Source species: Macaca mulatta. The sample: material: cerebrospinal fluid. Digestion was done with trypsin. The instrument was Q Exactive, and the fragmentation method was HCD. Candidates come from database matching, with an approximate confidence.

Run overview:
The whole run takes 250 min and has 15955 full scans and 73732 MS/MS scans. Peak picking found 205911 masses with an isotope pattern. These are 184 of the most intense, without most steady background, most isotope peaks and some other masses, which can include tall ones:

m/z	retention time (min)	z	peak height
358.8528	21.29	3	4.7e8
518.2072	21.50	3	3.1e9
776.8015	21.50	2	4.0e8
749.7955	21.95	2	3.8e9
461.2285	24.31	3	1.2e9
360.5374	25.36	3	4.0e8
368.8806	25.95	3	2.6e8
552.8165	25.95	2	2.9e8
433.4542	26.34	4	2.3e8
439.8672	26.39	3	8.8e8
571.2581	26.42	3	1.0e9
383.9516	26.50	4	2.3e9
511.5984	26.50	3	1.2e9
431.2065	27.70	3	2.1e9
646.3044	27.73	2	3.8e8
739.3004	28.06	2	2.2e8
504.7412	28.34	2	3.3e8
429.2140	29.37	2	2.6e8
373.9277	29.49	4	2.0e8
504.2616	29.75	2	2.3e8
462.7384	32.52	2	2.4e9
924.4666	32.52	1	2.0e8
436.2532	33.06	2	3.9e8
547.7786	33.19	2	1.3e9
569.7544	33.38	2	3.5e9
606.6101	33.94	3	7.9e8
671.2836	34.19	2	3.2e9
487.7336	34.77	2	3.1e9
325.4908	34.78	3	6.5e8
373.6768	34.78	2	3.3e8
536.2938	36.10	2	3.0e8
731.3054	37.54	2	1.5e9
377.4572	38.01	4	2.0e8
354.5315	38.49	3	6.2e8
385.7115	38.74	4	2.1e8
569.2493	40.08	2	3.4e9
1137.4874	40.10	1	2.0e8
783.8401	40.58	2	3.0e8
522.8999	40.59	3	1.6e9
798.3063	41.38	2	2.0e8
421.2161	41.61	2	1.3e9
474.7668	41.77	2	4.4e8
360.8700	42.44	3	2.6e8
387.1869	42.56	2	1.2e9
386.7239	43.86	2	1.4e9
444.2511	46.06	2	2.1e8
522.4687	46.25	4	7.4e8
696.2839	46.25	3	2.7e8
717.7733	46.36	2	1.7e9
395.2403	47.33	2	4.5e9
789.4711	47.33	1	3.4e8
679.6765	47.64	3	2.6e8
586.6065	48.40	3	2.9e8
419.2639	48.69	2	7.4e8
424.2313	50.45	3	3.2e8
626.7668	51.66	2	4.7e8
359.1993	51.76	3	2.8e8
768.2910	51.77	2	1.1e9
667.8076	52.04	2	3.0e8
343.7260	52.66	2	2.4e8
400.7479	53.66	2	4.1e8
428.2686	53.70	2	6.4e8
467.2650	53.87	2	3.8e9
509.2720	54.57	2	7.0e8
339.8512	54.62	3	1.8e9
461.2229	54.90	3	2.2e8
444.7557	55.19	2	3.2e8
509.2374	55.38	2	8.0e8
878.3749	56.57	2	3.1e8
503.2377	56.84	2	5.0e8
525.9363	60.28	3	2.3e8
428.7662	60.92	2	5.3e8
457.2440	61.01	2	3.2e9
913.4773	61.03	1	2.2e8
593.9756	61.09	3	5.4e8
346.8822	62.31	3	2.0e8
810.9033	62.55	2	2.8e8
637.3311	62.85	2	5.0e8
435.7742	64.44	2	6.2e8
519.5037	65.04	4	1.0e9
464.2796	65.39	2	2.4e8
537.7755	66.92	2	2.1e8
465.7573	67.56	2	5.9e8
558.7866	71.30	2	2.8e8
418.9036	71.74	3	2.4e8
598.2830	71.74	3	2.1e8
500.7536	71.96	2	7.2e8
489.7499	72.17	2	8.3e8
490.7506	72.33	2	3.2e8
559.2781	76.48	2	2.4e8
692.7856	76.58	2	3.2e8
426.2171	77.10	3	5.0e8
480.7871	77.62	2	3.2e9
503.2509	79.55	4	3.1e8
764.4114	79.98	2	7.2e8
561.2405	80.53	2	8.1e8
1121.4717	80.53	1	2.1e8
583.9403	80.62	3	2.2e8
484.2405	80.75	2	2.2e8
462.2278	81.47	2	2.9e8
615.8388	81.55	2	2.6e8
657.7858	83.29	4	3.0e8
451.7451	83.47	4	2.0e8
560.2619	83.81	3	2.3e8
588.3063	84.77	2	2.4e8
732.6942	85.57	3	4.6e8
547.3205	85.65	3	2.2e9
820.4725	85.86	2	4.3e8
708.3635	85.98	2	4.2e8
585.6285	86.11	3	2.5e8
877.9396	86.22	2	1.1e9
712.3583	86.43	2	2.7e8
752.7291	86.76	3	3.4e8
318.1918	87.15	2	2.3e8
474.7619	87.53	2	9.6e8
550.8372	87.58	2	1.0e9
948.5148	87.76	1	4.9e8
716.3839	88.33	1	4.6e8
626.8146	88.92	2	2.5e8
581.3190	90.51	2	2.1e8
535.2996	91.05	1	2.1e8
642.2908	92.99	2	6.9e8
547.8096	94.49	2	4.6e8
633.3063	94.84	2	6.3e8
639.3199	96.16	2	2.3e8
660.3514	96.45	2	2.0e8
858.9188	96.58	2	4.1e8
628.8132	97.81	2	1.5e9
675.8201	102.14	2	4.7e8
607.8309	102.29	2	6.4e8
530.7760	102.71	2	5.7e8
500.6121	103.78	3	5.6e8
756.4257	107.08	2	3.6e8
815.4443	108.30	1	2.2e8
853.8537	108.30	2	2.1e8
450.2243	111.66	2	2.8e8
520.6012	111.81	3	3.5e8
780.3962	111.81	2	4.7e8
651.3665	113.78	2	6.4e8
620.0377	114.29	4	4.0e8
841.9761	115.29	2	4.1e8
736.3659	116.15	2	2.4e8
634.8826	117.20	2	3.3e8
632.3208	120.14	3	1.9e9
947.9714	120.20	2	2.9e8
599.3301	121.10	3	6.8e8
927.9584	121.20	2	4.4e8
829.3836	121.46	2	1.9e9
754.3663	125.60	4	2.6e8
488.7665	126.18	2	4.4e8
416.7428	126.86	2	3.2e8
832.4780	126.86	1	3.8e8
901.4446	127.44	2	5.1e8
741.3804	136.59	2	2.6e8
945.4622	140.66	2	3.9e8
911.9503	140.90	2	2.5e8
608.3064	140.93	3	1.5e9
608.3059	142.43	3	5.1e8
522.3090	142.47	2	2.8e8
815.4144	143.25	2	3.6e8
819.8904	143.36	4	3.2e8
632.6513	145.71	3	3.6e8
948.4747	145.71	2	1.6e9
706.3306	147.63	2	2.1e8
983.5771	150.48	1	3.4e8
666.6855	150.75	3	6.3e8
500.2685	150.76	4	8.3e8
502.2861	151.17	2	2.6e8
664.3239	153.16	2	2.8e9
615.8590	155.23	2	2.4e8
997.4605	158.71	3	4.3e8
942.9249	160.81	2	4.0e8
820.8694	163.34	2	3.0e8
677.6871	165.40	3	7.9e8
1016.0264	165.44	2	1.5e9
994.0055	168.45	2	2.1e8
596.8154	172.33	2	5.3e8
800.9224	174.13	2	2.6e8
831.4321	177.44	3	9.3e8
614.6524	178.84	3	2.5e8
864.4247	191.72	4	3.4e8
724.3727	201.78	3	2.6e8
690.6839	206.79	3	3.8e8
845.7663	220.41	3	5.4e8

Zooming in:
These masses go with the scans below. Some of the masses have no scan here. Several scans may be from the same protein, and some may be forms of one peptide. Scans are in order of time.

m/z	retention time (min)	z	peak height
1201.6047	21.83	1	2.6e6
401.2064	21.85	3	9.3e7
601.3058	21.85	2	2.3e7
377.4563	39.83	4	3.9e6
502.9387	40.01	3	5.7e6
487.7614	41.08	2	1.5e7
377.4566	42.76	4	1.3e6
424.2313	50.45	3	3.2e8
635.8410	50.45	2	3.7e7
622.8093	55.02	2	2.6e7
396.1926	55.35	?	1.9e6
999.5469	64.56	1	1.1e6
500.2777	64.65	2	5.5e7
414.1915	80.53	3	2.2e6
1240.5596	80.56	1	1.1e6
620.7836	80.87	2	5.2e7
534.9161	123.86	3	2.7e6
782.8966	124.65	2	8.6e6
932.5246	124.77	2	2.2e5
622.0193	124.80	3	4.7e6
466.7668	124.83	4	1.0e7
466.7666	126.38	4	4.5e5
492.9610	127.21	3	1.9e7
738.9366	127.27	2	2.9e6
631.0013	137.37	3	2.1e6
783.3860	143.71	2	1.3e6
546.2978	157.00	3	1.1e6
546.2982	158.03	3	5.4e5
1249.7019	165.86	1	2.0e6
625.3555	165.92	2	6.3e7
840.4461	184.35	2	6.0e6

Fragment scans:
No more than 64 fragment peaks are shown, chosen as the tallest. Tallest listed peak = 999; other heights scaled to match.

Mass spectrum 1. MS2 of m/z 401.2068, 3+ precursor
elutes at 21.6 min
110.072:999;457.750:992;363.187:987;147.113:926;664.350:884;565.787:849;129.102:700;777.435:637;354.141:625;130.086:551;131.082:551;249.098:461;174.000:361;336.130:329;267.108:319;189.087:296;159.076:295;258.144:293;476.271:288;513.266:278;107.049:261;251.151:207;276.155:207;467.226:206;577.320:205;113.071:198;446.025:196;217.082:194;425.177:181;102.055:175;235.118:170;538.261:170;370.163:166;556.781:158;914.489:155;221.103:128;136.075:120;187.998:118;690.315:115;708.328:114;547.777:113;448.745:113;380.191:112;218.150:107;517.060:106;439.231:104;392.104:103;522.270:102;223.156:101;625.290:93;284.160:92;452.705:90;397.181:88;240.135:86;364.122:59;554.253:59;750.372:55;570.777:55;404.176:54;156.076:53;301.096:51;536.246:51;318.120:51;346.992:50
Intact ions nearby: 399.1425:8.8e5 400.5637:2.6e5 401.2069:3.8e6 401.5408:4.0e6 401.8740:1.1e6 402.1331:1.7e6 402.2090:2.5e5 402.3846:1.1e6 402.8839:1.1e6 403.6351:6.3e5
Marked peaks:
  147.11 y1
  276.16 y2
  363.19 y3
  476.27 y4
  577.32 y5
  664.35 y6
  777.44 y7
  914.49 y8
  457.75 y8(2+)
  522.27 y9(2+)
  565.79 y10(2+)
  159.08 b2
  425.18 b4
  538.26 b5
  625.29 b6
  129.10 y1-H2O
  130.09 y1-NH3
  258.14 y2-H2O
  448.75 y8-H2O(2+)
  513.27 y9-H2O(2+)
  556.78 y10-H2O(2+)
  708.33 b7-H2O
  131.08 a2
  397.18 a4
  189.09 internal ST
  217.08 internal SE
  223.16 internal HL-CO
  249.10 internal EH-H2O
  251.15 internal HL
  267.11 internal EH
  336.13 internal SEH-H2O
  354.14 internal SEH
  380.19 internal EHL
  439.23 internal HLST
  467.23 internal SEHL
  102.06 imm(E)
  110.07 imm(H)
Suggested sequence: ASEHLSTLSEK
Posterior probability: 99%

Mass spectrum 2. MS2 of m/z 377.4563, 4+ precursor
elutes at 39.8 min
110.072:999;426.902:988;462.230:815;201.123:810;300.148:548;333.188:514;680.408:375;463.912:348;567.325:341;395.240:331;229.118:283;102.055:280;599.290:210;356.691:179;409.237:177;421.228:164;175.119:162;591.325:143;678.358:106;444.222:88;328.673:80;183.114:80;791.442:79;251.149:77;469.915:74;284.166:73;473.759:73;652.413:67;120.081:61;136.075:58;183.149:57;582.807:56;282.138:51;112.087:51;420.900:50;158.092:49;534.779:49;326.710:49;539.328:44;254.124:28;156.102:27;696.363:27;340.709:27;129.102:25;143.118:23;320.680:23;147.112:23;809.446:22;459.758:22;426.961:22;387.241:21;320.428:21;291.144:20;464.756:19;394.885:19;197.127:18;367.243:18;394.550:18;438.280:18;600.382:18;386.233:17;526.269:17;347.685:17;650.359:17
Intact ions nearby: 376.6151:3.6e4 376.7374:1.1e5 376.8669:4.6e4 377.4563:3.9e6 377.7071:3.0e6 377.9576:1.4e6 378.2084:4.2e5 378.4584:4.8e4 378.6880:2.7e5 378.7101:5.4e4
Marked peaks:
  175.12 y1
  333.19 y3
  462.23 y4
  599.29 y5
  300.15 y5(2+)
  356.69 y6(2+)
  534.78 y9(2+)
  591.33 y10(2+)
  394.55 y10(3+)
  426.90 y11(3+)
  320.43 y11(4+)
  469.92 y12(3+)
  229.12 b2
  158.09 y1-NH3
  444.22 y4-H2O
  291.14 y5-H2O(2+)
  347.69 y6-H2O(2+)
  526.27 y9-NH3(2+)
  582.81 y10-NH3(2+)
  201.12 a2
  251.15 internal LH
  367.24 internal PLR
  438.28 internal PLRA
  567.33 internal PLRAE
  680.41 internal PLRAEL
  102.06 imm(E)
  110.07 imm(H)
  112.09 imm(R-NH3)
  320.68 y11(4+)+i
  394.89 y10(3+)+i
Suggested sequence: VEPLRAELHEGTR
Posterior probability: 99%

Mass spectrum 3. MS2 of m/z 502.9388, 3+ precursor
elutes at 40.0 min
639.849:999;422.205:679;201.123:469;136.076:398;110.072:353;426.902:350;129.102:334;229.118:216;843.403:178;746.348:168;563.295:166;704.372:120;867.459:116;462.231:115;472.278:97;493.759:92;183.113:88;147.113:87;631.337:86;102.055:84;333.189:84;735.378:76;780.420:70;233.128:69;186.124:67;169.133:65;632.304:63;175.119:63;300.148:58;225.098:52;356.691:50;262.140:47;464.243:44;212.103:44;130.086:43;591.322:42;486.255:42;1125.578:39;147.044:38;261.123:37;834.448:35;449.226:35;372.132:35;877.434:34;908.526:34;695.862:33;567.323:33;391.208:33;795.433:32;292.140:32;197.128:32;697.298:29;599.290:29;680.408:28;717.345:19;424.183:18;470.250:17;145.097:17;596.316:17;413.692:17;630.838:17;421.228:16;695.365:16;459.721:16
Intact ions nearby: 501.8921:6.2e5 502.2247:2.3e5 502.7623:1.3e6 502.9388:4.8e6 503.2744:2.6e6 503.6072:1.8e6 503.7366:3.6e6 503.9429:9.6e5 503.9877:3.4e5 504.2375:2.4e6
The same neutral mass as scan 2, in a different charge state and at about the same time. Shared peaks include scan 2's y1, y3, y4, y5, y5(2+), y6(2+), y10(2+) and y11(3+).
Marked peaks:
  175.12 y1
  333.19 y3
  462.23 y4
  599.29 y5
  300.15 y5(2+)
  356.69 y6(2+)
  591.32 y10(2+)
  639.85 y11(2+)
  426.90 y11(3+)
  704.37 y12(2+)
  229.12 b2
  795.43 b7
  908.53 b8
  630.84 y11-H2O(2+)
  631.34 y11-NH3(2+)
  695.37 y12-H2O(2+)
  695.86 y12-NH3(2+)
  201.12 a2
  567.32 internal PLRAE
  680.41 internal PLRAEL
  102.06 imm(E)
  110.07 imm(H)
Suggested sequence: VEPLRAELHEGTR
Posterior probability: 99%

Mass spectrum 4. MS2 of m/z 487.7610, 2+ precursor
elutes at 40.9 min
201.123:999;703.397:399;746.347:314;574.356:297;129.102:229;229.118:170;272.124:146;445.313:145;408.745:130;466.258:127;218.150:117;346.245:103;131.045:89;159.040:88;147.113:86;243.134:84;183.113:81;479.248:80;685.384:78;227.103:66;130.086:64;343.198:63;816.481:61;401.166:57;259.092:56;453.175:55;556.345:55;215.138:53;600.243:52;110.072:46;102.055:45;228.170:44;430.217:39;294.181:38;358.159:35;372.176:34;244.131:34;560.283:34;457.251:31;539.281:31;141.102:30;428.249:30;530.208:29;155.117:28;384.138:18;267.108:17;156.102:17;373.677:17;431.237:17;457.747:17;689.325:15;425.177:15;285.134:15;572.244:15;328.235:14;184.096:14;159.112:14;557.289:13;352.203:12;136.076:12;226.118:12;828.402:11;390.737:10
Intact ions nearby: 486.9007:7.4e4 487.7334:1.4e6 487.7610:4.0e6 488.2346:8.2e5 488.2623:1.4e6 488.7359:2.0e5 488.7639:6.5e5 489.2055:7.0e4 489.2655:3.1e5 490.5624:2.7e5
Marked peaks:
  147.11 y1
  218.15 y2
  346.25 y3
  445.31 y4
  574.36 y5
  703.40 y6
  352.20 y6(2+)
  816.48 y7
  408.75 y7(2+)
  159.04 b1
  272.12 b2
  401.17 b3
  530.21 b4
  828.40 b7
  129.10 y1-H2O
  130.09 y1-NH3
  201.12 y2-NH3
  328.24 y3-H2O
  556.35 y5-H2O
  685.38 y6-H2O
  343.20 y6-H2O(2+)
  131.05 a1
  244.13 a2
  479.25 precursor-NH3(2+)
  215.14 internal LE-CO
  228.17 internal VK
  229.12 internal EV
  243.13 internal LE
  259.09 internal EE
  358.16 internal EEV
  372.18 internal LEE
  428.25 internal EVKA
  102.06 imm(E)
Suggested sequence: [Carbamyl]-DLEEVKAK
Posterior probability: 85%

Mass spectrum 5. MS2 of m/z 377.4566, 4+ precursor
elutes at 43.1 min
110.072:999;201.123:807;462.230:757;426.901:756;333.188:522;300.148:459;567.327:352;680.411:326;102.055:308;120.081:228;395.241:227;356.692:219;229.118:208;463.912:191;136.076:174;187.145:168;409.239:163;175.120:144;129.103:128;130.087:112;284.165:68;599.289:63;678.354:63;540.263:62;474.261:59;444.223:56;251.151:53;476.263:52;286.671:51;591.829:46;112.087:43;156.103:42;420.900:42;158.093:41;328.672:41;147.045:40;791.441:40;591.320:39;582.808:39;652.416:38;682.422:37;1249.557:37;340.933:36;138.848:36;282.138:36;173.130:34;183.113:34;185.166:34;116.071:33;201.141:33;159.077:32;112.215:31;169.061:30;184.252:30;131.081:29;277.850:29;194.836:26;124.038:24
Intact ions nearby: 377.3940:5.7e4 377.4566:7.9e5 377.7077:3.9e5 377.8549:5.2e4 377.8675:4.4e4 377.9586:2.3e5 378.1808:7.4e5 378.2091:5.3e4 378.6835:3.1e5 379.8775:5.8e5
The same precursor as scan 2, but 3 min later. Recurring here: that scan's y1, y3, y4, y5, y5(2+), y6(2+), y10(2+) and y11(3+).
Marked peaks:
  175.12 y1
  333.19 y3
  462.23 y4
  599.29 y5
  300.15 y5(2+)
  356.69 y6(2+)
  591.32 y10(2+)
  426.90 y11(3+)
  229.12 b2
  158.09 y1-NH3
  444.22 y4-H2O
  582.81 y10-NH3(2+)
  201.12 a2
  131.08 internal GT-CO
  159.08 internal GT
  251.15 internal LH
  567.33 internal PLRAE
  680.41 internal PLRAEL
  102.06 imm(E)
  110.07 imm(H)
  112.09 imm(R-NH3)
Suggested sequence: VEPLRAELHEGTR
Posterior probability: 99%

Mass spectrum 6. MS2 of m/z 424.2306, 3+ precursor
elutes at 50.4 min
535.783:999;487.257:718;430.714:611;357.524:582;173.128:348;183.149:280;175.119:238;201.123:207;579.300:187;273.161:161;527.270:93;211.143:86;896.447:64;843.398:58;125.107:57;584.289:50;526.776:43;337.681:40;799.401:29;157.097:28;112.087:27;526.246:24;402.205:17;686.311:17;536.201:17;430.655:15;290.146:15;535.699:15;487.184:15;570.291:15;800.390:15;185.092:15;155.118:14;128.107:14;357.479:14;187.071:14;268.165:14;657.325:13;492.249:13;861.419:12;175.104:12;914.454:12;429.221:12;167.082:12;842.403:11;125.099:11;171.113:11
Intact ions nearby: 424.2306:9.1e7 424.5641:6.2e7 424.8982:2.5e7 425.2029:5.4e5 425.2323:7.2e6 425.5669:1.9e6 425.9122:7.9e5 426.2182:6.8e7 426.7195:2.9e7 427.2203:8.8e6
Marked peaks:
  175.12 y1
  290.15 y2
  273.16 y4(2+)
  337.68 y5(2+)
  402.21 y6(2+)
  430.71 y7(2+)
  487.26 y8(2+)
  535.78 y9(2+)
  357.52 y9(3+)
  579.30 y10(2+)
  201.12 b2
  429.22 y3-NH3
  657.33 y5-NH3
  843.40 y7-NH3
  526.78 y9-H2O(2+)
  527.27 y9-NH3(2+)
  570.29 y10-H2O(2+)
  173.13 a2
  157.10 internal SP-CO
  167.08 internal SP-H2O
  171.11 internal LG
  183.15 internal PL-CO
  185.09 internal SP
  187.07 internal GE
  211.14 internal PL
  268.17 internal PLG
  112.09 imm(R-NH3)
Suggested sequence: LSPLGEEVRDR
Posterior probability: 99%

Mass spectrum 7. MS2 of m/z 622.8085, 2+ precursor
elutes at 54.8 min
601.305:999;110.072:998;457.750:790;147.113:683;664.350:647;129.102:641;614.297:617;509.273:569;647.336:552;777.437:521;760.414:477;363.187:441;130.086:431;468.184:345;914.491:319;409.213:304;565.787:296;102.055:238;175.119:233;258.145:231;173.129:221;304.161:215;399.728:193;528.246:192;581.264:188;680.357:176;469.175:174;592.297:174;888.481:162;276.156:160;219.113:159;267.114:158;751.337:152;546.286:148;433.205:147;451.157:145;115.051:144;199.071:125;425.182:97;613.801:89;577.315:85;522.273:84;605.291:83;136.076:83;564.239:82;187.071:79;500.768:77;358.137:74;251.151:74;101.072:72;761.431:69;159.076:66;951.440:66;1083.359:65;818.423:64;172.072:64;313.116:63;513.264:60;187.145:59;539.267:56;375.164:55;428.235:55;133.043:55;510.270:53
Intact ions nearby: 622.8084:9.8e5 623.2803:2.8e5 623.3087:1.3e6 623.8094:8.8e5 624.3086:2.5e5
Against scan 1, the neutral mass is about 43.00 Da heavier. The peaks in common include scan 1's y3, y5, y6, y7, y8, y8(2+), y9(2+) and y10(2+). Moved by the same mass: that scan's b4 to 468.18, b5 to 581.26.
Marked peaks:
  147.11 y1
  276.16 y2
  363.19 y3
  577.32 y5
  664.35 y6
  777.44 y7
  914.49 y8
  457.75 y8(2+)
  522.27 y9(2+)
  565.79 y10(2+)
  115.05 b1
  468.18 b4
  581.26 b5
  129.10 y1-H2O
  130.09 y1-NH3
  258.15 y2-H2O
  760.41 y7-NH3
  513.26 y9-H2O(2+)
  313.12 b3-H2O
  751.34 b7-H2O
  951.44 b9-H2O
  613.80 precursor-H2O(2+)
  614.30 precursor-NH3(2+)
  251.15 internal HL
  102.06 imm(E)
  110.07 imm(H)
Suggested sequence: [Carbamyl]-ASEHLSTLSEK
Posterior probability: 85%

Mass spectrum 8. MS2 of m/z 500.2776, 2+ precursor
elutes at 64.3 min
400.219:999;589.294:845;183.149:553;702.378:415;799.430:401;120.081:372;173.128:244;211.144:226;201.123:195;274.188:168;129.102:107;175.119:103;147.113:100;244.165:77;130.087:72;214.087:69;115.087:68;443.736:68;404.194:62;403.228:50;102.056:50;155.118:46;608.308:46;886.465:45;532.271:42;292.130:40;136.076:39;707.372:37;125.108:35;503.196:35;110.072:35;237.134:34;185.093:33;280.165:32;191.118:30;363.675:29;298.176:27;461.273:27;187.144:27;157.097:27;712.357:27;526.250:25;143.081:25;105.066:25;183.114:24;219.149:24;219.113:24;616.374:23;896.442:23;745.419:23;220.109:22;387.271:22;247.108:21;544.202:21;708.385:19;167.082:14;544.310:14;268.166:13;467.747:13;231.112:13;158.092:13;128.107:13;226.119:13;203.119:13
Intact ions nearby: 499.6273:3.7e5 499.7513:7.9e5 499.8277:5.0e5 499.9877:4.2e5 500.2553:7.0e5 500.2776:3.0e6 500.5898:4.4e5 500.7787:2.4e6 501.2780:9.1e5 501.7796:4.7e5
Compared with scan 6, the neutral mass is about 271.13 Da lighter. Recurring here: scan 6's b2 and y1. Moved by the same mass, divided by the ion's charge: scan 6's y9(2+) to 400.22 (y7(2+) here), y10(2+) to 443.74 (y8(2+) here).
Marked peaks:
  175.12 y1
  274.19 y2
  403.23 y3
  532.27 y4
  589.29 y5
  702.38 y6
  799.43 y7
  400.22 y7(2+)
  886.47 y8
  443.74 y8(2+)
  201.12 b2
  298.18 b3
  158.09 y1-NH3
  183.11 b2-H2O
  280.17 b3-H2O
  173.13 a2
  157.10 internal SP-CO
  167.08 internal SP-H2O
  183.15 internal PL-CO
  185.09 internal SP
  211.14 internal PL
  268.17 internal PLG
  526.25 internal PLGEE
  102.06 imm(E)
Suggested sequence: LSPLGEEVR
Posterior probability: 99%

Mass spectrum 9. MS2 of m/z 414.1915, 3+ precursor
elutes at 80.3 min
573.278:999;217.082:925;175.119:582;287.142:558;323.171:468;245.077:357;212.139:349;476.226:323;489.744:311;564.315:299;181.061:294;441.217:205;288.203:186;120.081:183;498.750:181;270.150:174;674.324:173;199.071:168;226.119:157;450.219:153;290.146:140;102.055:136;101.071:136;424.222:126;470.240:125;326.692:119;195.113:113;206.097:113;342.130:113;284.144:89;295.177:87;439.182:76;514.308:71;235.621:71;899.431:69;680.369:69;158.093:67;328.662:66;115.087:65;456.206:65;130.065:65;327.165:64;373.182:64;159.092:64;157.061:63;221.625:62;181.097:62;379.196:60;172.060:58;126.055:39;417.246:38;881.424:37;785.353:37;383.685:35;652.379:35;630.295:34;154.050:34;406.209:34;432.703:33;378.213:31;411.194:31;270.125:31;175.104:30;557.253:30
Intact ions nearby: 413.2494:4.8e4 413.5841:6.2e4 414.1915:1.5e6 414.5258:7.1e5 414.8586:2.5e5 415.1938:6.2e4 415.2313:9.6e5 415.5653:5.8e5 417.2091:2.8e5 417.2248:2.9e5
Marked peaks:
  175.12 y1
  290.15 y2
  476.23 y3
  573.28 y4
  287.14 y4(2+)
  674.32 y5
  899.43 y7
  450.22 y7(2+)
  498.75 y8(2+)
  245.08 b2
  342.13 b3
  439.18 b4
  158.09 y1-NH3
  328.66 y5-H2O(2+)
  785.35 y6-NH3
  881.42 y7-H2O
  441.22 y7-H2O(2+)
  489.74 y8-H2O(2+)
  217.08 a2
  195.11 internal PP
  226.12 internal PQ
  323.17 internal PPQ
  327.17 internal PQT
  424.22 internal PPQT
  101.07 imm(Q)
  102.06 imm(E)
  159.09 imm(W)
Suggested sequence: DEPPQTPWDR
Posterior probability: 99%

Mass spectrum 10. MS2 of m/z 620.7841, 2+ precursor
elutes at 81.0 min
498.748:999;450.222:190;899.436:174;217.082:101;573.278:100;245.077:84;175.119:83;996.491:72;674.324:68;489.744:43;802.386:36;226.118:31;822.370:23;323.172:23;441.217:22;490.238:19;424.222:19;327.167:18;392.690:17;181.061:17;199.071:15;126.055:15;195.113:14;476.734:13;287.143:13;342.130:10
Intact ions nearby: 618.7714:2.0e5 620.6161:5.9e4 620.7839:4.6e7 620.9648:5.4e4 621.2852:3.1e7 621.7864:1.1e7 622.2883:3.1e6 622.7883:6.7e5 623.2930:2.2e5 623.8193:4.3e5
The same neutral mass as scan 9, in a different charge state. Recurring here: that scan's b2, b3, y1, y4, y5, y7, y7(2+) and y8(2+).
Marked peaks:
  175.12 y1
  573.28 y4
  674.32 y5
  802.39 y6
  899.44 y7
  450.22 y7(2+)
  996.49 y8
  498.75 y8(2+)
  245.08 b2
  342.13 b3
  392.69 y6-H2O(2+)
  441.22 y7-H2O(2+)
  489.74 y8-H2O(2+)
  490.24 y8-NH3(2+)
  217.08 a2
  195.11 internal PP
  226.12 internal PQ
  323.17 internal PPQ
  327.17 internal PQT
  424.22 internal PPQT
Suggested sequence: DEPPQTPWDR
Posterior probability: 99%

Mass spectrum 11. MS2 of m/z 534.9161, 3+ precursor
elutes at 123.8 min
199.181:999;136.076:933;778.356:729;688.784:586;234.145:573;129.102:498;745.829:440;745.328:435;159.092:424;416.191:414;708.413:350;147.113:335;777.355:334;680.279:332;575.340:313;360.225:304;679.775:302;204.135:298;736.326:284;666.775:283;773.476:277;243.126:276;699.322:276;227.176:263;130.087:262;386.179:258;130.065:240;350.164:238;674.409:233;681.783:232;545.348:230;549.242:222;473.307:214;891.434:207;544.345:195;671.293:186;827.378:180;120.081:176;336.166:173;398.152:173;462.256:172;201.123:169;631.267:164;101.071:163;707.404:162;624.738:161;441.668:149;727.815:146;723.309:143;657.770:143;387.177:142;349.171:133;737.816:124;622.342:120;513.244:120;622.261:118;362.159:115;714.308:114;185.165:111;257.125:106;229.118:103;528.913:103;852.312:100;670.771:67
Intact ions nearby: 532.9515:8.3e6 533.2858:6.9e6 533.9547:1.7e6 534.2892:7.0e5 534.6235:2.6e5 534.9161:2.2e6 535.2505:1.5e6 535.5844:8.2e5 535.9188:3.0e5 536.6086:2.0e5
Marked peaks:
  147.11 y1
  234.15 y2
  622.34 y6
  631.27 y11(2+)
  688.78 y12(2+)
  745.33 y13(2+)
  227.18 b2
  129.10 y1-H2O
  130.09 y1-NH3
  622.26 y11-H2O(2+)
  679.78 y12-H2O(2+)
  680.28 y12-NH3(2+)
  736.33 y13-H2O(2+)
  199.18 a2
  528.91 precursor-H2O(3+)
  159.09 imm(W)
  745.83 y13(2+)+i
Suggested sequence: LLDNWDSVTSTVSK and a calcium ion in place of two protons (+37.947 Da), position not fixed by the fragments
Posterior probability: 40%

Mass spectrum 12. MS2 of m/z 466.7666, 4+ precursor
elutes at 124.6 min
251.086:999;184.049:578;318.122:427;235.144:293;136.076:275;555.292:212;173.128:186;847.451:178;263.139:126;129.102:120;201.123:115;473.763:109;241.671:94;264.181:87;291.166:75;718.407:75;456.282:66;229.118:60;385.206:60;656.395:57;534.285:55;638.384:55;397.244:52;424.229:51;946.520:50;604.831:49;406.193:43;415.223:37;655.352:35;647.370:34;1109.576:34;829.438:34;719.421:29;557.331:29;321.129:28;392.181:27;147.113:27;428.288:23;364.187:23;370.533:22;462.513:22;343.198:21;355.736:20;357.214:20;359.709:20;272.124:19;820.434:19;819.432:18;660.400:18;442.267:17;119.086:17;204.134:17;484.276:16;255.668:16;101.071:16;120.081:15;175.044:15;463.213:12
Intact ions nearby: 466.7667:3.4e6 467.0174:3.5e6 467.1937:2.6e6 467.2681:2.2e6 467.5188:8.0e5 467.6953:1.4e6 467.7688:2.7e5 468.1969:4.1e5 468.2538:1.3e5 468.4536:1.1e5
Marked peaks:
  147.11 y1
  204.13 y2
  291.17 y3
  406.19 y4
  534.29 y5
  647.37 y6
  718.41 y7
  359.71 y7(2+)
  847.45 y8
  424.23 y8(2+)
  946.52 y9
  473.76 y9(2+)
  1109.58 y10
  555.29 y10(2+)
  370.53 y10(3+)
  604.83 y11(2+)
  655.35 y12(2+)
  343.20 b3
  456.28 b4
  656.40 b6
  129.10 y1-H2O
  829.44 y8-H2O
  415.22 y8-H2O(2+)
  638.38 b6-H2O
  428.29 a4
  462.51 precursor-NH3(4+)
  357.21 internal KDL
  364.19 internal TVY
  392.18 internal YVE
  442.27 internal EALK
  136.08 imm(Y)
Suggested sequence: VKDLVTVYVEALKDSGK
Posterior probability: 99%

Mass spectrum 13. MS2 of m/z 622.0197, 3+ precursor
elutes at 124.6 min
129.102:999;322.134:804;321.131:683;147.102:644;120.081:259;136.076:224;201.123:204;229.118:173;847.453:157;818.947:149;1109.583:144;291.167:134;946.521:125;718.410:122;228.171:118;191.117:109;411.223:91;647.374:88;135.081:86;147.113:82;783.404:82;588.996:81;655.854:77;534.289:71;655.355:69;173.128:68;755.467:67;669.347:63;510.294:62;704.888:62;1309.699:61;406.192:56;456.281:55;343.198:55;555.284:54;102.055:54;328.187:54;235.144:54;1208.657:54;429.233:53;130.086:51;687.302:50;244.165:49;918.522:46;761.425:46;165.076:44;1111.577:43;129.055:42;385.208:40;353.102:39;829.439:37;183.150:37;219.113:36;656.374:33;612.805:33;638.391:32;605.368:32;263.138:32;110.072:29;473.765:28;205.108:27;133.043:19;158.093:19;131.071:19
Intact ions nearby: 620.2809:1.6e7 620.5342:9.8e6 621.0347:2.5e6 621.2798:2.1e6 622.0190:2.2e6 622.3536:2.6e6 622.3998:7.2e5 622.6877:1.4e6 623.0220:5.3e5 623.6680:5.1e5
The same neutral mass as scan 12, in a different charge state and at about the same time. Recurring here: scan 12's y5, y6, y7, y8, y9, y9(2+), y10 and y12(2+).
Marked peaks:
  147.11 y1
  291.17 y3
  406.19 y4
  534.29 y5
  647.37 y6
  718.41 y7
  847.45 y8
  946.52 y9
  473.77 y9(2+)
  1109.58 y10
  1208.66 y11
  1309.70 y12
  655.36 y12(2+)
  704.89 y13(2+)
  761.43 y14(2+)
  818.95 y15(2+)
  589.00 y16(3+)
  228.17 b2
  343.20 b3
  456.28 b4
  755.47 b7
  918.52 b8
  129.10 y1-H2O
  130.09 y1-NH3
  829.44 y8-H2O
  638.39 b6-H2O
  328.19 internal DLV
  429.23 internal DLVT
  102.06 imm(E)
  136.08 imm(Y)
  655.85 y12(2+)+i
Suggested sequence: VKDLVTVYVEALKDSGK
Posterior probability: 99%

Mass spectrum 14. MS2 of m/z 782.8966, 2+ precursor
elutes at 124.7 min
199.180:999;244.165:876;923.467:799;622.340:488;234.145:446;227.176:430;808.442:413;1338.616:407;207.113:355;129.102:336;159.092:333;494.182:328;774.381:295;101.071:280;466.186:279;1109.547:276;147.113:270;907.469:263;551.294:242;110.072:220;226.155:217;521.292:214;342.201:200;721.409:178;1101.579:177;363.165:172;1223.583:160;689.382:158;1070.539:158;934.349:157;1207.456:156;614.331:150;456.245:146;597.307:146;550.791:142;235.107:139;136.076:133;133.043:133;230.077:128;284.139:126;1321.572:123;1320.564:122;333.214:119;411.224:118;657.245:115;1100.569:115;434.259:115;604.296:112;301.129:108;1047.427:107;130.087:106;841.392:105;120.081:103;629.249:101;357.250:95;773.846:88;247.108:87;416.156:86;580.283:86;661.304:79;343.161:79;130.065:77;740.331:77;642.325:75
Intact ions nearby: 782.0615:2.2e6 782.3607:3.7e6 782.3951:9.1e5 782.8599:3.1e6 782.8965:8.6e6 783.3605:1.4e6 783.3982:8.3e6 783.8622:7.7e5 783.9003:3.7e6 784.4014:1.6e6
Marked peaks:
  147.11 y1
  234.15 y2
  333.21 y3
  434.26 y4
  521.29 y5
  622.34 y6
  721.41 y7
  808.44 y8
  923.47 y9
  1109.55 y10
  1223.58 y11
  1338.62 y12
  227.18 b2
  342.20 b3
  456.25 b4
  642.33 b5
  129.10 y1-H2O
  130.09 y1-NH3
  661.30 y12-NH3(2+)
  740.33 b6-NH3
  199.18 a2
  614.33 a5
  774.38 precursor-NH3(2+)
  230.08 internal DN
  301.13 internal NW
  343.16 internal LDN
  416.16 internal DNW
  159.09 imm(W)
Suggested sequence: LLDNWDSVTSTVSK
Posterior probability: 99%

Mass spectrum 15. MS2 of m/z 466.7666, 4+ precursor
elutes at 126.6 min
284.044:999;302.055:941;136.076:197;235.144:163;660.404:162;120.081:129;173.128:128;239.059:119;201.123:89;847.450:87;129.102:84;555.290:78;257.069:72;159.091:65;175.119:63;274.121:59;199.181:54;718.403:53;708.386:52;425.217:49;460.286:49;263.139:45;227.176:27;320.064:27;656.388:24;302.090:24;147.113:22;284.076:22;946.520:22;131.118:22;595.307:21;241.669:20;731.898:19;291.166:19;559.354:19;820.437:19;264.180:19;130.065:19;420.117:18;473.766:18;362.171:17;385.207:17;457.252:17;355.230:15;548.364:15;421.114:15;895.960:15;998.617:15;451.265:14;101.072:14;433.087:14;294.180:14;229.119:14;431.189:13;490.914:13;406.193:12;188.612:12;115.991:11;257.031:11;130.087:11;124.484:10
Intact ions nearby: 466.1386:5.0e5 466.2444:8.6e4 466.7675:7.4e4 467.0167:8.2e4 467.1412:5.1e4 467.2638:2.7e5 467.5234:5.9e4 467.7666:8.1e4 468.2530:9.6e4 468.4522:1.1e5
Same precursor as scan 12, but 2 min later. The peaks in common include scan 12's y1, y3, y4, y7, y8, y9, y9(2+) and y10(2+).
Marked peaks:
  147.11 y1
  291.17 y3
  406.19 y4
  718.40 y7
  847.45 y8
  946.52 y9
  473.77 y9(2+)
  555.29 y10(2+)
  656.39 b6
  129.10 y1-H2O
  130.09 y1-NH3
  136.08 imm(Y)
Suggested sequence: VKDLVTVYVEALKDSGK
Posterior probability: 90%

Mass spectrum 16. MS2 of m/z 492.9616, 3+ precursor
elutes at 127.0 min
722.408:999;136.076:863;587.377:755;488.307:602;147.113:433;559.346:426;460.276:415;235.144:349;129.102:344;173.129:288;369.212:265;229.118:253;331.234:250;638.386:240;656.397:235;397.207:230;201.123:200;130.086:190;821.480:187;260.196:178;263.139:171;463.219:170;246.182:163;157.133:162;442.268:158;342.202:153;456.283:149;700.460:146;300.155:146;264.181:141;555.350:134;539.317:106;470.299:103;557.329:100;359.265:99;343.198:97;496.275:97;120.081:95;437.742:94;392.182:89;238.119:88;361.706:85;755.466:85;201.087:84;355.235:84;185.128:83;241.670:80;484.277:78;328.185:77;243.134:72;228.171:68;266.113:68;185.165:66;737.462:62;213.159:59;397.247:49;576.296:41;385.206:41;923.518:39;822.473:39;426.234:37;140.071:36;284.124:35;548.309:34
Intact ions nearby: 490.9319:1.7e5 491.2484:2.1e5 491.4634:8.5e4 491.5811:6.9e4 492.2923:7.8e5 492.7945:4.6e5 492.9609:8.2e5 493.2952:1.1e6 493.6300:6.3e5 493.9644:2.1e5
Compared with scan 13, the neutral mass is about 387.17 Da lighter. Shared peaks include scan 13's b2, b3, b4, b7 and y1. Shifted by that mass: scan 13's y6 to 260.20 (y2 here), y7 to 331.23 (y3 here), y8 to 460.28 (y4 here), y9 to 559.35 (y5 here), y10 to 722.41 (y6 here).
Marked peaks:
  147.11 y1
  260.20 y2
  331.23 y3
  460.28 y4
  559.35 y5
  722.41 y6
  361.71 y6(2+)
  821.48 y7
  228.17 b2
  343.20 b3
  456.28 b4
  555.35 b5
  656.40 b6
  755.47 b7
  129.10 y1-H2O
  130.09 y1-NH3
  442.27 y4-H2O
  638.39 b6-H2O
  737.46 b7-H2O
  157.13 internal AL-CO
  173.13 internal VT-CO
  185.13 internal AL
  185.17 internal LV-CO
  201.09 internal EA
  201.12 internal VT
  213.16 internal LV
  229.12 internal DL
  235.14 internal VY-CO
  263.14 internal VY
  300.16 internal VEA
  328.19 internal DLV
  392.18 internal YVE
  463.22 internal YVEA
  136.08 imm(Y)
Suggested sequence: VKDLVTVYVEALK
Posterior probability: 99%

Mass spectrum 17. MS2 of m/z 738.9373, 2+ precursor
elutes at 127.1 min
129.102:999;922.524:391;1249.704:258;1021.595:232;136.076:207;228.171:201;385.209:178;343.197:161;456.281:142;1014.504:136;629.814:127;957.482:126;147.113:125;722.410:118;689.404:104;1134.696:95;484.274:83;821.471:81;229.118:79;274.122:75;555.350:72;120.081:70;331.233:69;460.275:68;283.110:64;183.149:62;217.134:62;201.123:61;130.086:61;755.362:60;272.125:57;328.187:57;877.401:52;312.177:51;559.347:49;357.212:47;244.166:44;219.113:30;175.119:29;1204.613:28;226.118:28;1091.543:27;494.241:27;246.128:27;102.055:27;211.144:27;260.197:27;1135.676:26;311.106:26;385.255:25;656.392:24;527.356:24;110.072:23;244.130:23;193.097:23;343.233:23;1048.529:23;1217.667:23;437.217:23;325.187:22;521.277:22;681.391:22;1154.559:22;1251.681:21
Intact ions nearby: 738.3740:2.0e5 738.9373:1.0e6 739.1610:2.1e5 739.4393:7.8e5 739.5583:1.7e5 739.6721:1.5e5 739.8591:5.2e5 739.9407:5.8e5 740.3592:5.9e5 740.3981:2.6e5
The same neutral mass as scan 16, at another charge and at about the same time. Shared peaks include that scan's b6, y1, y2, y3, y4, y5, y6 and y7.
Marked peaks:
  147.11 y1
  260.20 y2
  331.23 y3
  460.28 y4
  559.35 y5
  722.41 y6
  821.47 y7
  922.52 y8
  1021.60 y9
  1249.70 y11
  689.40 y12(2+)
  228.17 b2
  343.20 b3
  456.28 b4
  555.35 b5
  656.39 b6
  1217.67 b11
  129.10 y1-H2O
  130.09 y1-NH3
  211.14 b2-NH3
  325.19 b3-H2O
  527.36 a5
  201.12 internal VT
  229.12 internal DL
  244.13 internal KD
  328.19 internal DLV
  357.21 internal KDL
  102.06 imm(E)
  136.08 imm(Y)
Suggested sequence: VKDLVTVYVEALK
Posterior probability: 99%

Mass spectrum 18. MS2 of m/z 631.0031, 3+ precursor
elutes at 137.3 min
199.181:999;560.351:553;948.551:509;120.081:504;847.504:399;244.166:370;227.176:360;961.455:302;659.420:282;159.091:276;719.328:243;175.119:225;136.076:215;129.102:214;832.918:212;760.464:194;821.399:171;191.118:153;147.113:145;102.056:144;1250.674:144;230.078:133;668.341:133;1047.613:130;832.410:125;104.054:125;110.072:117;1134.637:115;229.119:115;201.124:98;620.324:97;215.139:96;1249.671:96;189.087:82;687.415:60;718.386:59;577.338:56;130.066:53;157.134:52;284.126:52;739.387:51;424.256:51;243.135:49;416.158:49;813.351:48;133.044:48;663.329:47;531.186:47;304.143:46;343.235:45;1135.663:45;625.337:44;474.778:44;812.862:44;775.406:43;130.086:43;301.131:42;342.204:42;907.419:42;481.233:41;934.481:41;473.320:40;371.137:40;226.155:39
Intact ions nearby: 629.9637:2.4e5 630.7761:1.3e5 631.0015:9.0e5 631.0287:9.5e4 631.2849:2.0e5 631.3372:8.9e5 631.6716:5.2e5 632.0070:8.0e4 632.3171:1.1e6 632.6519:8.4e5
Against scan 14, the neutral mass is about 326.21 Da heavier. The peaks in common include that scan's b2 and b3. Moved by the same mass: scan 14's y1 to 473.32 (y3 here), y2 to 560.35 (y4 here), y3 to 659.42 (y5 here), y4 to 760.46 (y6 here), y5 to 847.50 (y7 here).
Marked peaks:
  175.12 y1
  473.32 y3
  560.35 y4
  659.42 y5
  760.46 y6
  847.50 y7
  424.26 y7(2+)
  948.55 y8
  474.78 y8(2+)
  1047.61 y9
  1134.64 y10
  1249.67 y11
  625.34 y11(2+)
  718.39 y12(2+)
  775.41 y13(2+)
  832.92 y14(2+)
  227.18 b2
  342.20 b3
  199.18 a2
  189.09 internal TS
  201.12 internal VT
  229.12 internal LD
  230.08 internal DN
  301.13 internal NW
  416.16 internal DNW
  531.19 internal DNWD
  159.09 imm(W)
  1250.67 y11+i
Suggested sequence: LLDNWDSVTSTVSK[Carbamidomethyl]LR
Posterior probability: 75%

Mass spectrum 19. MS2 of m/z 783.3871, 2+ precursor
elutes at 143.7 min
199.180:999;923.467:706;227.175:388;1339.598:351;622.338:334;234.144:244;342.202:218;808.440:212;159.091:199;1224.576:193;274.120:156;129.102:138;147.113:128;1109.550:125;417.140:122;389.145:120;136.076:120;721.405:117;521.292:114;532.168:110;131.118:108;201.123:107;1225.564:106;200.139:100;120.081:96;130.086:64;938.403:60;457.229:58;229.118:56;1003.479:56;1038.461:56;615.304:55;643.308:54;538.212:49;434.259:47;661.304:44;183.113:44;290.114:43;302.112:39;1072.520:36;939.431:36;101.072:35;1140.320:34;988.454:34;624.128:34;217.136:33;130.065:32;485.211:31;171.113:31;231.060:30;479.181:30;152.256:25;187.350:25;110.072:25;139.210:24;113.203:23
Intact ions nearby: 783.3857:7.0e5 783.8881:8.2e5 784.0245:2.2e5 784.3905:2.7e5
Against scan 14, this peptide measures about 0.98 Da heavier. Shared peaks include that scan's y2, y4, y5, y6, y7, y8, y9 and y10. Shifted by that mass: that scan's b4 to 457.23, b5 to 643.31, y11 to 1224.58, y12 to 1339.60.
Marked peaks:
  147.11 y1
  234.14 y2
  434.26 y4
  521.29 y5
  622.34 y6
  721.41 y7
  808.44 y8
  923.47 y9
  1109.55 y10
  1224.58 y11
  1339.60 y12
  227.18 b2
  342.20 b3
  457.23 b4
  643.31 b5
  129.10 y1-H2O
  130.09 y1-NH3
  661.30 y12-H2O(2+)
  199.18 a2
  183.11 internal VT-H2O
  201.12 internal VT
  229.12 internal LD
  231.06 internal DN[Deamidated]
  274.12 internal N[Deamidated]W-CO
  302.11 internal N[Deamidated]W
  389.15 internal WDS
  417.14 internal DN[Deamidated]W
  532.17 internal DN[Deamidated]WD
  159.09 imm(W)
Suggested sequence: LLDN[Deamidated]WDSVTSTVSK
Posterior probability: 99%

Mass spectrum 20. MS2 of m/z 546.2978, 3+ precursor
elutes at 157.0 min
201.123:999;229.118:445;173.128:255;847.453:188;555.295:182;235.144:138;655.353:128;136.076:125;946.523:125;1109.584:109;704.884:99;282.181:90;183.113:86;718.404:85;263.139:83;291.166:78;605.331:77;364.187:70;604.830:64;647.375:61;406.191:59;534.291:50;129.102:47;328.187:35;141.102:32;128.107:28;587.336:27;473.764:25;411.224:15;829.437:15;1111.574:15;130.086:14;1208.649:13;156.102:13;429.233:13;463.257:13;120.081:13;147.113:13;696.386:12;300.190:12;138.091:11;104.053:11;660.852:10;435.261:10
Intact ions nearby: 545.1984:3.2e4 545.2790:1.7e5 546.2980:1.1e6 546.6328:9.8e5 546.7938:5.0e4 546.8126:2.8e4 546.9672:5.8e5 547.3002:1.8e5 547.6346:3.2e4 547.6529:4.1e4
Against scan 13, this peptide measures about 227.17 Da lighter. Shared peaks include scan 13's y7, y8, y9, y9(2+), y10, y11, y12(2+) and y13(2+). Moved by the same mass: that scan's b4 to 229.12 (b2 here).
Marked peaks:
  147.11 y1
  291.17 y3
  406.19 y4
  534.29 y5
  647.38 y6
  718.40 y7
  847.45 y8
  946.52 y9
  473.76 y9(2+)
  1109.58 y10
  555.30 y10(2+)
  1208.65 y11
  604.83 y11(2+)
  655.35 y12(2+)
  704.88 y13(2+)
  229.12 b2
  328.19 b3
  429.23 b4
  129.10 y1-H2O
  130.09 y1-NH3
  829.44 y8-H2O
  411.22 b4-H2O
  201.12 a2
  300.19 a3
  235.14 internal VY-CO
  263.14 internal VY
  364.19 internal TVY
  463.26 internal VTVY
  136.08 imm(Y)
  605.33 y11(2+)+i
Suggested sequence: DLVTVYVEALKDSGK
Posterior probability: 99%

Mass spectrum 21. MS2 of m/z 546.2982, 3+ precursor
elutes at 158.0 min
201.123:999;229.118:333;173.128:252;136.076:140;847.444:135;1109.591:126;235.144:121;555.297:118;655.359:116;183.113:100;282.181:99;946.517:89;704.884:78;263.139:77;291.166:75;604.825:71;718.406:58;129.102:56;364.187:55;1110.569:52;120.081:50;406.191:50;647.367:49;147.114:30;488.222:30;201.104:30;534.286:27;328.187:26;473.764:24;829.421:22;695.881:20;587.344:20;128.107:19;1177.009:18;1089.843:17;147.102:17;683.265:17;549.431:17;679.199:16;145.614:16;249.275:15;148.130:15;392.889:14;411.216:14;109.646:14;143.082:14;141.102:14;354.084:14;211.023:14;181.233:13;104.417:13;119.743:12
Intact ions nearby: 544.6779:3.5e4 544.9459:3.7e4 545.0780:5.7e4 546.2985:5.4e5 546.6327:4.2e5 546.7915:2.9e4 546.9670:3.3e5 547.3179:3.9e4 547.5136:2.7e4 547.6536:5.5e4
The same precursor as scan 20. Recurring here: that scan's y8, y9, y9(2+), y10, y10(2+), y11(2+), y12(2+) and y13(2+).
Marked peaks:
  147.11 y1
  291.17 y3
  406.19 y4
  534.29 y5
  647.37 y6
  718.41 y7
  847.44 y8
  946.52 y9
  473.76 y9(2+)
  1109.59 y10
  555.30 y10(2+)
  604.83 y11(2+)
  655.36 y12(2+)
  704.88 y13(2+)
  229.12 b2
  328.19 b3
  129.10 y1-H2O
  695.88 y13-H2O(2+)
  411.22 b4-H2O
  201.12 a2
  235.14 internal VY-CO
  263.14 internal VY
  364.19 internal TVY
  136.08 imm(Y)
Suggested sequence: DLVTVYVEALKDSGK
Posterior probability: 99%

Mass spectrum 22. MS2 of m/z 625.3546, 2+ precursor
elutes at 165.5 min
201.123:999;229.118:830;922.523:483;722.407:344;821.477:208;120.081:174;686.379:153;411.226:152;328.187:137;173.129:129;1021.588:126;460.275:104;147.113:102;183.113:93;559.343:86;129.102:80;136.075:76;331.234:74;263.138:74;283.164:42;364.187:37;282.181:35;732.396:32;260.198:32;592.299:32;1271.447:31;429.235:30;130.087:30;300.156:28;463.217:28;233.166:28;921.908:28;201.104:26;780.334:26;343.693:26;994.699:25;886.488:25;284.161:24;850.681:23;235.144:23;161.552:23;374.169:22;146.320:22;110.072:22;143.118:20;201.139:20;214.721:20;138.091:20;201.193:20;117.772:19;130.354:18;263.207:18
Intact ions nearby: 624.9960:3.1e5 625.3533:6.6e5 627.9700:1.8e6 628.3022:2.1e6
Compared with scan 17, the neutral mass is about 227.17 Da lighter. Recurring here: scan 17's y2, y3, y4, y5, y6, y7, y8 and y9. Shifted by that mass: that scan's b4 to 229.12 (b2 here), b5 to 328.19 (b3 here), b6 to 429.24 (b4 here).
Marked peaks:
  147.11 y1
  260.20 y2
  331.23 y3
  460.28 y4
  559.34 y5
  722.41 y6
  821.48 y7
  922.52 y8
  1021.59 y9
  229.12 b2
  328.19 b3
  429.24 b4
  129.10 y1-H2O
  130.09 y1-NH3
  411.23 b4-H2O
  201.12 a2
  235.14 internal VY-CO
  263.14 internal VY
  300.16 internal VEA
  364.19 internal TVY
  463.22 internal YVEA
  136.08 imm(Y)
Suggested sequence: DLVTVYVEALK
Posterior probability: 99%

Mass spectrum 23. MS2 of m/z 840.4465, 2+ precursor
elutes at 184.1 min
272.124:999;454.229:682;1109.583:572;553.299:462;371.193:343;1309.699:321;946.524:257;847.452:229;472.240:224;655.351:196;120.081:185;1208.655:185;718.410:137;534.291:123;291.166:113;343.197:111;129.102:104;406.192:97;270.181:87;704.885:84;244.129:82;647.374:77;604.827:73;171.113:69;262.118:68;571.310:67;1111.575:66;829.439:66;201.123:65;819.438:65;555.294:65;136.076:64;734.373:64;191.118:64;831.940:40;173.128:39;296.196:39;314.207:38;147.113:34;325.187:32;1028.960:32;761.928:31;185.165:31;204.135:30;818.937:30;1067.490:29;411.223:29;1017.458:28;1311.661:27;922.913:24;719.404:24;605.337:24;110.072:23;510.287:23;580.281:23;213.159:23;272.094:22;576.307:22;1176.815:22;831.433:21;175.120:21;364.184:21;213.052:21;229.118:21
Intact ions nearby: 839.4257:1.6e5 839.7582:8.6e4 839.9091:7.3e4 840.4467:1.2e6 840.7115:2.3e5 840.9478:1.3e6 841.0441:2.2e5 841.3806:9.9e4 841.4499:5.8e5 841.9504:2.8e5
Compared with scan 21, the neutral mass is about 43.01 Da heavier. Shared peaks include scan 21's y7, y8, y9, y10, y10(2+), y11(2+), y12(2+) and y13(2+). Moved by the same mass: scan 21's b2 to 272.12, b3 to 371.19.
Marked peaks:
  147.11 y1
  204.14 y2
  291.17 y3
  406.19 y4
  534.29 y5
  647.37 y6
  718.41 y7
  847.45 y8
  946.52 y9
  1109.58 y10
  555.29 y10(2+)
  1208.66 y11
  604.83 y11(2+)
  1309.70 y12
  655.35 y12(2+)
  704.89 y13(2+)
  272.12 b2
  371.19 b3
  472.24 b4
  571.31 b5
  734.37 b6
  129.10 y1-H2O
  829.44 y8-H2O
  454.23 b4-H2O
  553.30 b5-H2O
  244.13 a2
  343.20 a3
  831.43 precursor-H2O(2+)
  831.94 precursor-NH3(2+)
  173.13 internal VT-CO
  185.17 internal LV-CO
  201.12 internal VT
  213.16 internal LV
  229.12 internal VE
  296.20 internal LVT-H2O
  314.21 internal LVT
  364.18 internal TVY
  136.08 imm(Y)
Suggested sequence: [Carbamyl]-DLVTVYVEALKDSGK
Posterior probability: 85%

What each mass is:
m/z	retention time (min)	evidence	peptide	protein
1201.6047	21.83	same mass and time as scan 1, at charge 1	ASEHLSTLSEK	APOA1
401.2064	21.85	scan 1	ASEHLSTLSEK	APOA1
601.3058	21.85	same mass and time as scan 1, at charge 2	ASEHLSTLSEK	APOA1
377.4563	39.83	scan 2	VEPLRAELHEGTR	APOA1
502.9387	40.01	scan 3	VEPLRAELHEGTR	APOA1
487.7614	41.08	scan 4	[Carbamyl]-DLEEVKAK	APOA1
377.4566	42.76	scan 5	VEPLRAELHEGTR	APOA1
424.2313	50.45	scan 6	LSPLGEEVRDR	APOA1
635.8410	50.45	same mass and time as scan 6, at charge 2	LSPLGEEVRDR	APOA1
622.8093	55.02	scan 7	[Carbamyl]-ASEHLSTLSEK	APOA1
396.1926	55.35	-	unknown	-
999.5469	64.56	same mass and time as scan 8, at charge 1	LSPLGEEVR	APOA1
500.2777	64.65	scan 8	LSPLGEEVR	APOA1
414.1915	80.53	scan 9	DEPPQTPWDR	APOA1
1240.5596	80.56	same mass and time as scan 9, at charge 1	DEPPQTPWDR	APOA1
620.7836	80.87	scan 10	DEPPQTPWDR	APOA1
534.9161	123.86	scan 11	LLDNWDSVTSTVSK, carrying a calcium ion in place of two protons (+37.947 Da) at an undetermined site (only a guess)	APOA1, if the peptide is right
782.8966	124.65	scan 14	LLDNWDSVTSTVSK	APOA1
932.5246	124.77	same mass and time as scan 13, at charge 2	VKDLVTVYVEALKDSGK	APOA1
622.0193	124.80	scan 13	VKDLVTVYVEALKDSGK	APOA1
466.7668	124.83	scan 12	VKDLVTVYVEALKDSGK	APOA1
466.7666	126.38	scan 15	VKDLVTVYVEALKDSGK	APOA1
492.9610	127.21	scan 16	VKDLVTVYVEALK	APOA1
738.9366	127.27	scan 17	VKDLVTVYVEALK	APOA1
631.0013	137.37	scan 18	LLDNWDSVTSTVSK[Carbamidomethyl]LR (uncertain)	APOA1, if the peptide is right
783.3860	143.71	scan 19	LLDN[Deamidated]WDSVTSTVSK	APOA1
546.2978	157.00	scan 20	DLVTVYVEALKDSGK	APOA1
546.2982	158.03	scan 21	DLVTVYVEALKDSGK	APOA1
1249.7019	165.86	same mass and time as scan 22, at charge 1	DLVTVYVEALK	APOA1
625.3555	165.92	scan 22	DLVTVYVEALK	APOA1
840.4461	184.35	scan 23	[Carbamyl]-DLVTVYVEALKDSGK	APOA1

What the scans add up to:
- Scans 1, 2, 3, 4, 5, 6, 7, 8, 9, 10, 12, 13, 14, 15, 16, 17, 19, 20, 21, 22 and 23: 11 peptides of Apolipoprotein A-I (APOA1, F7FQM7). These scans cover residues 25-51, 70-83, 113-120, 143-155, 165-175 and 220-230 of its 267 residues. Scans 11 and 18 may belong here too.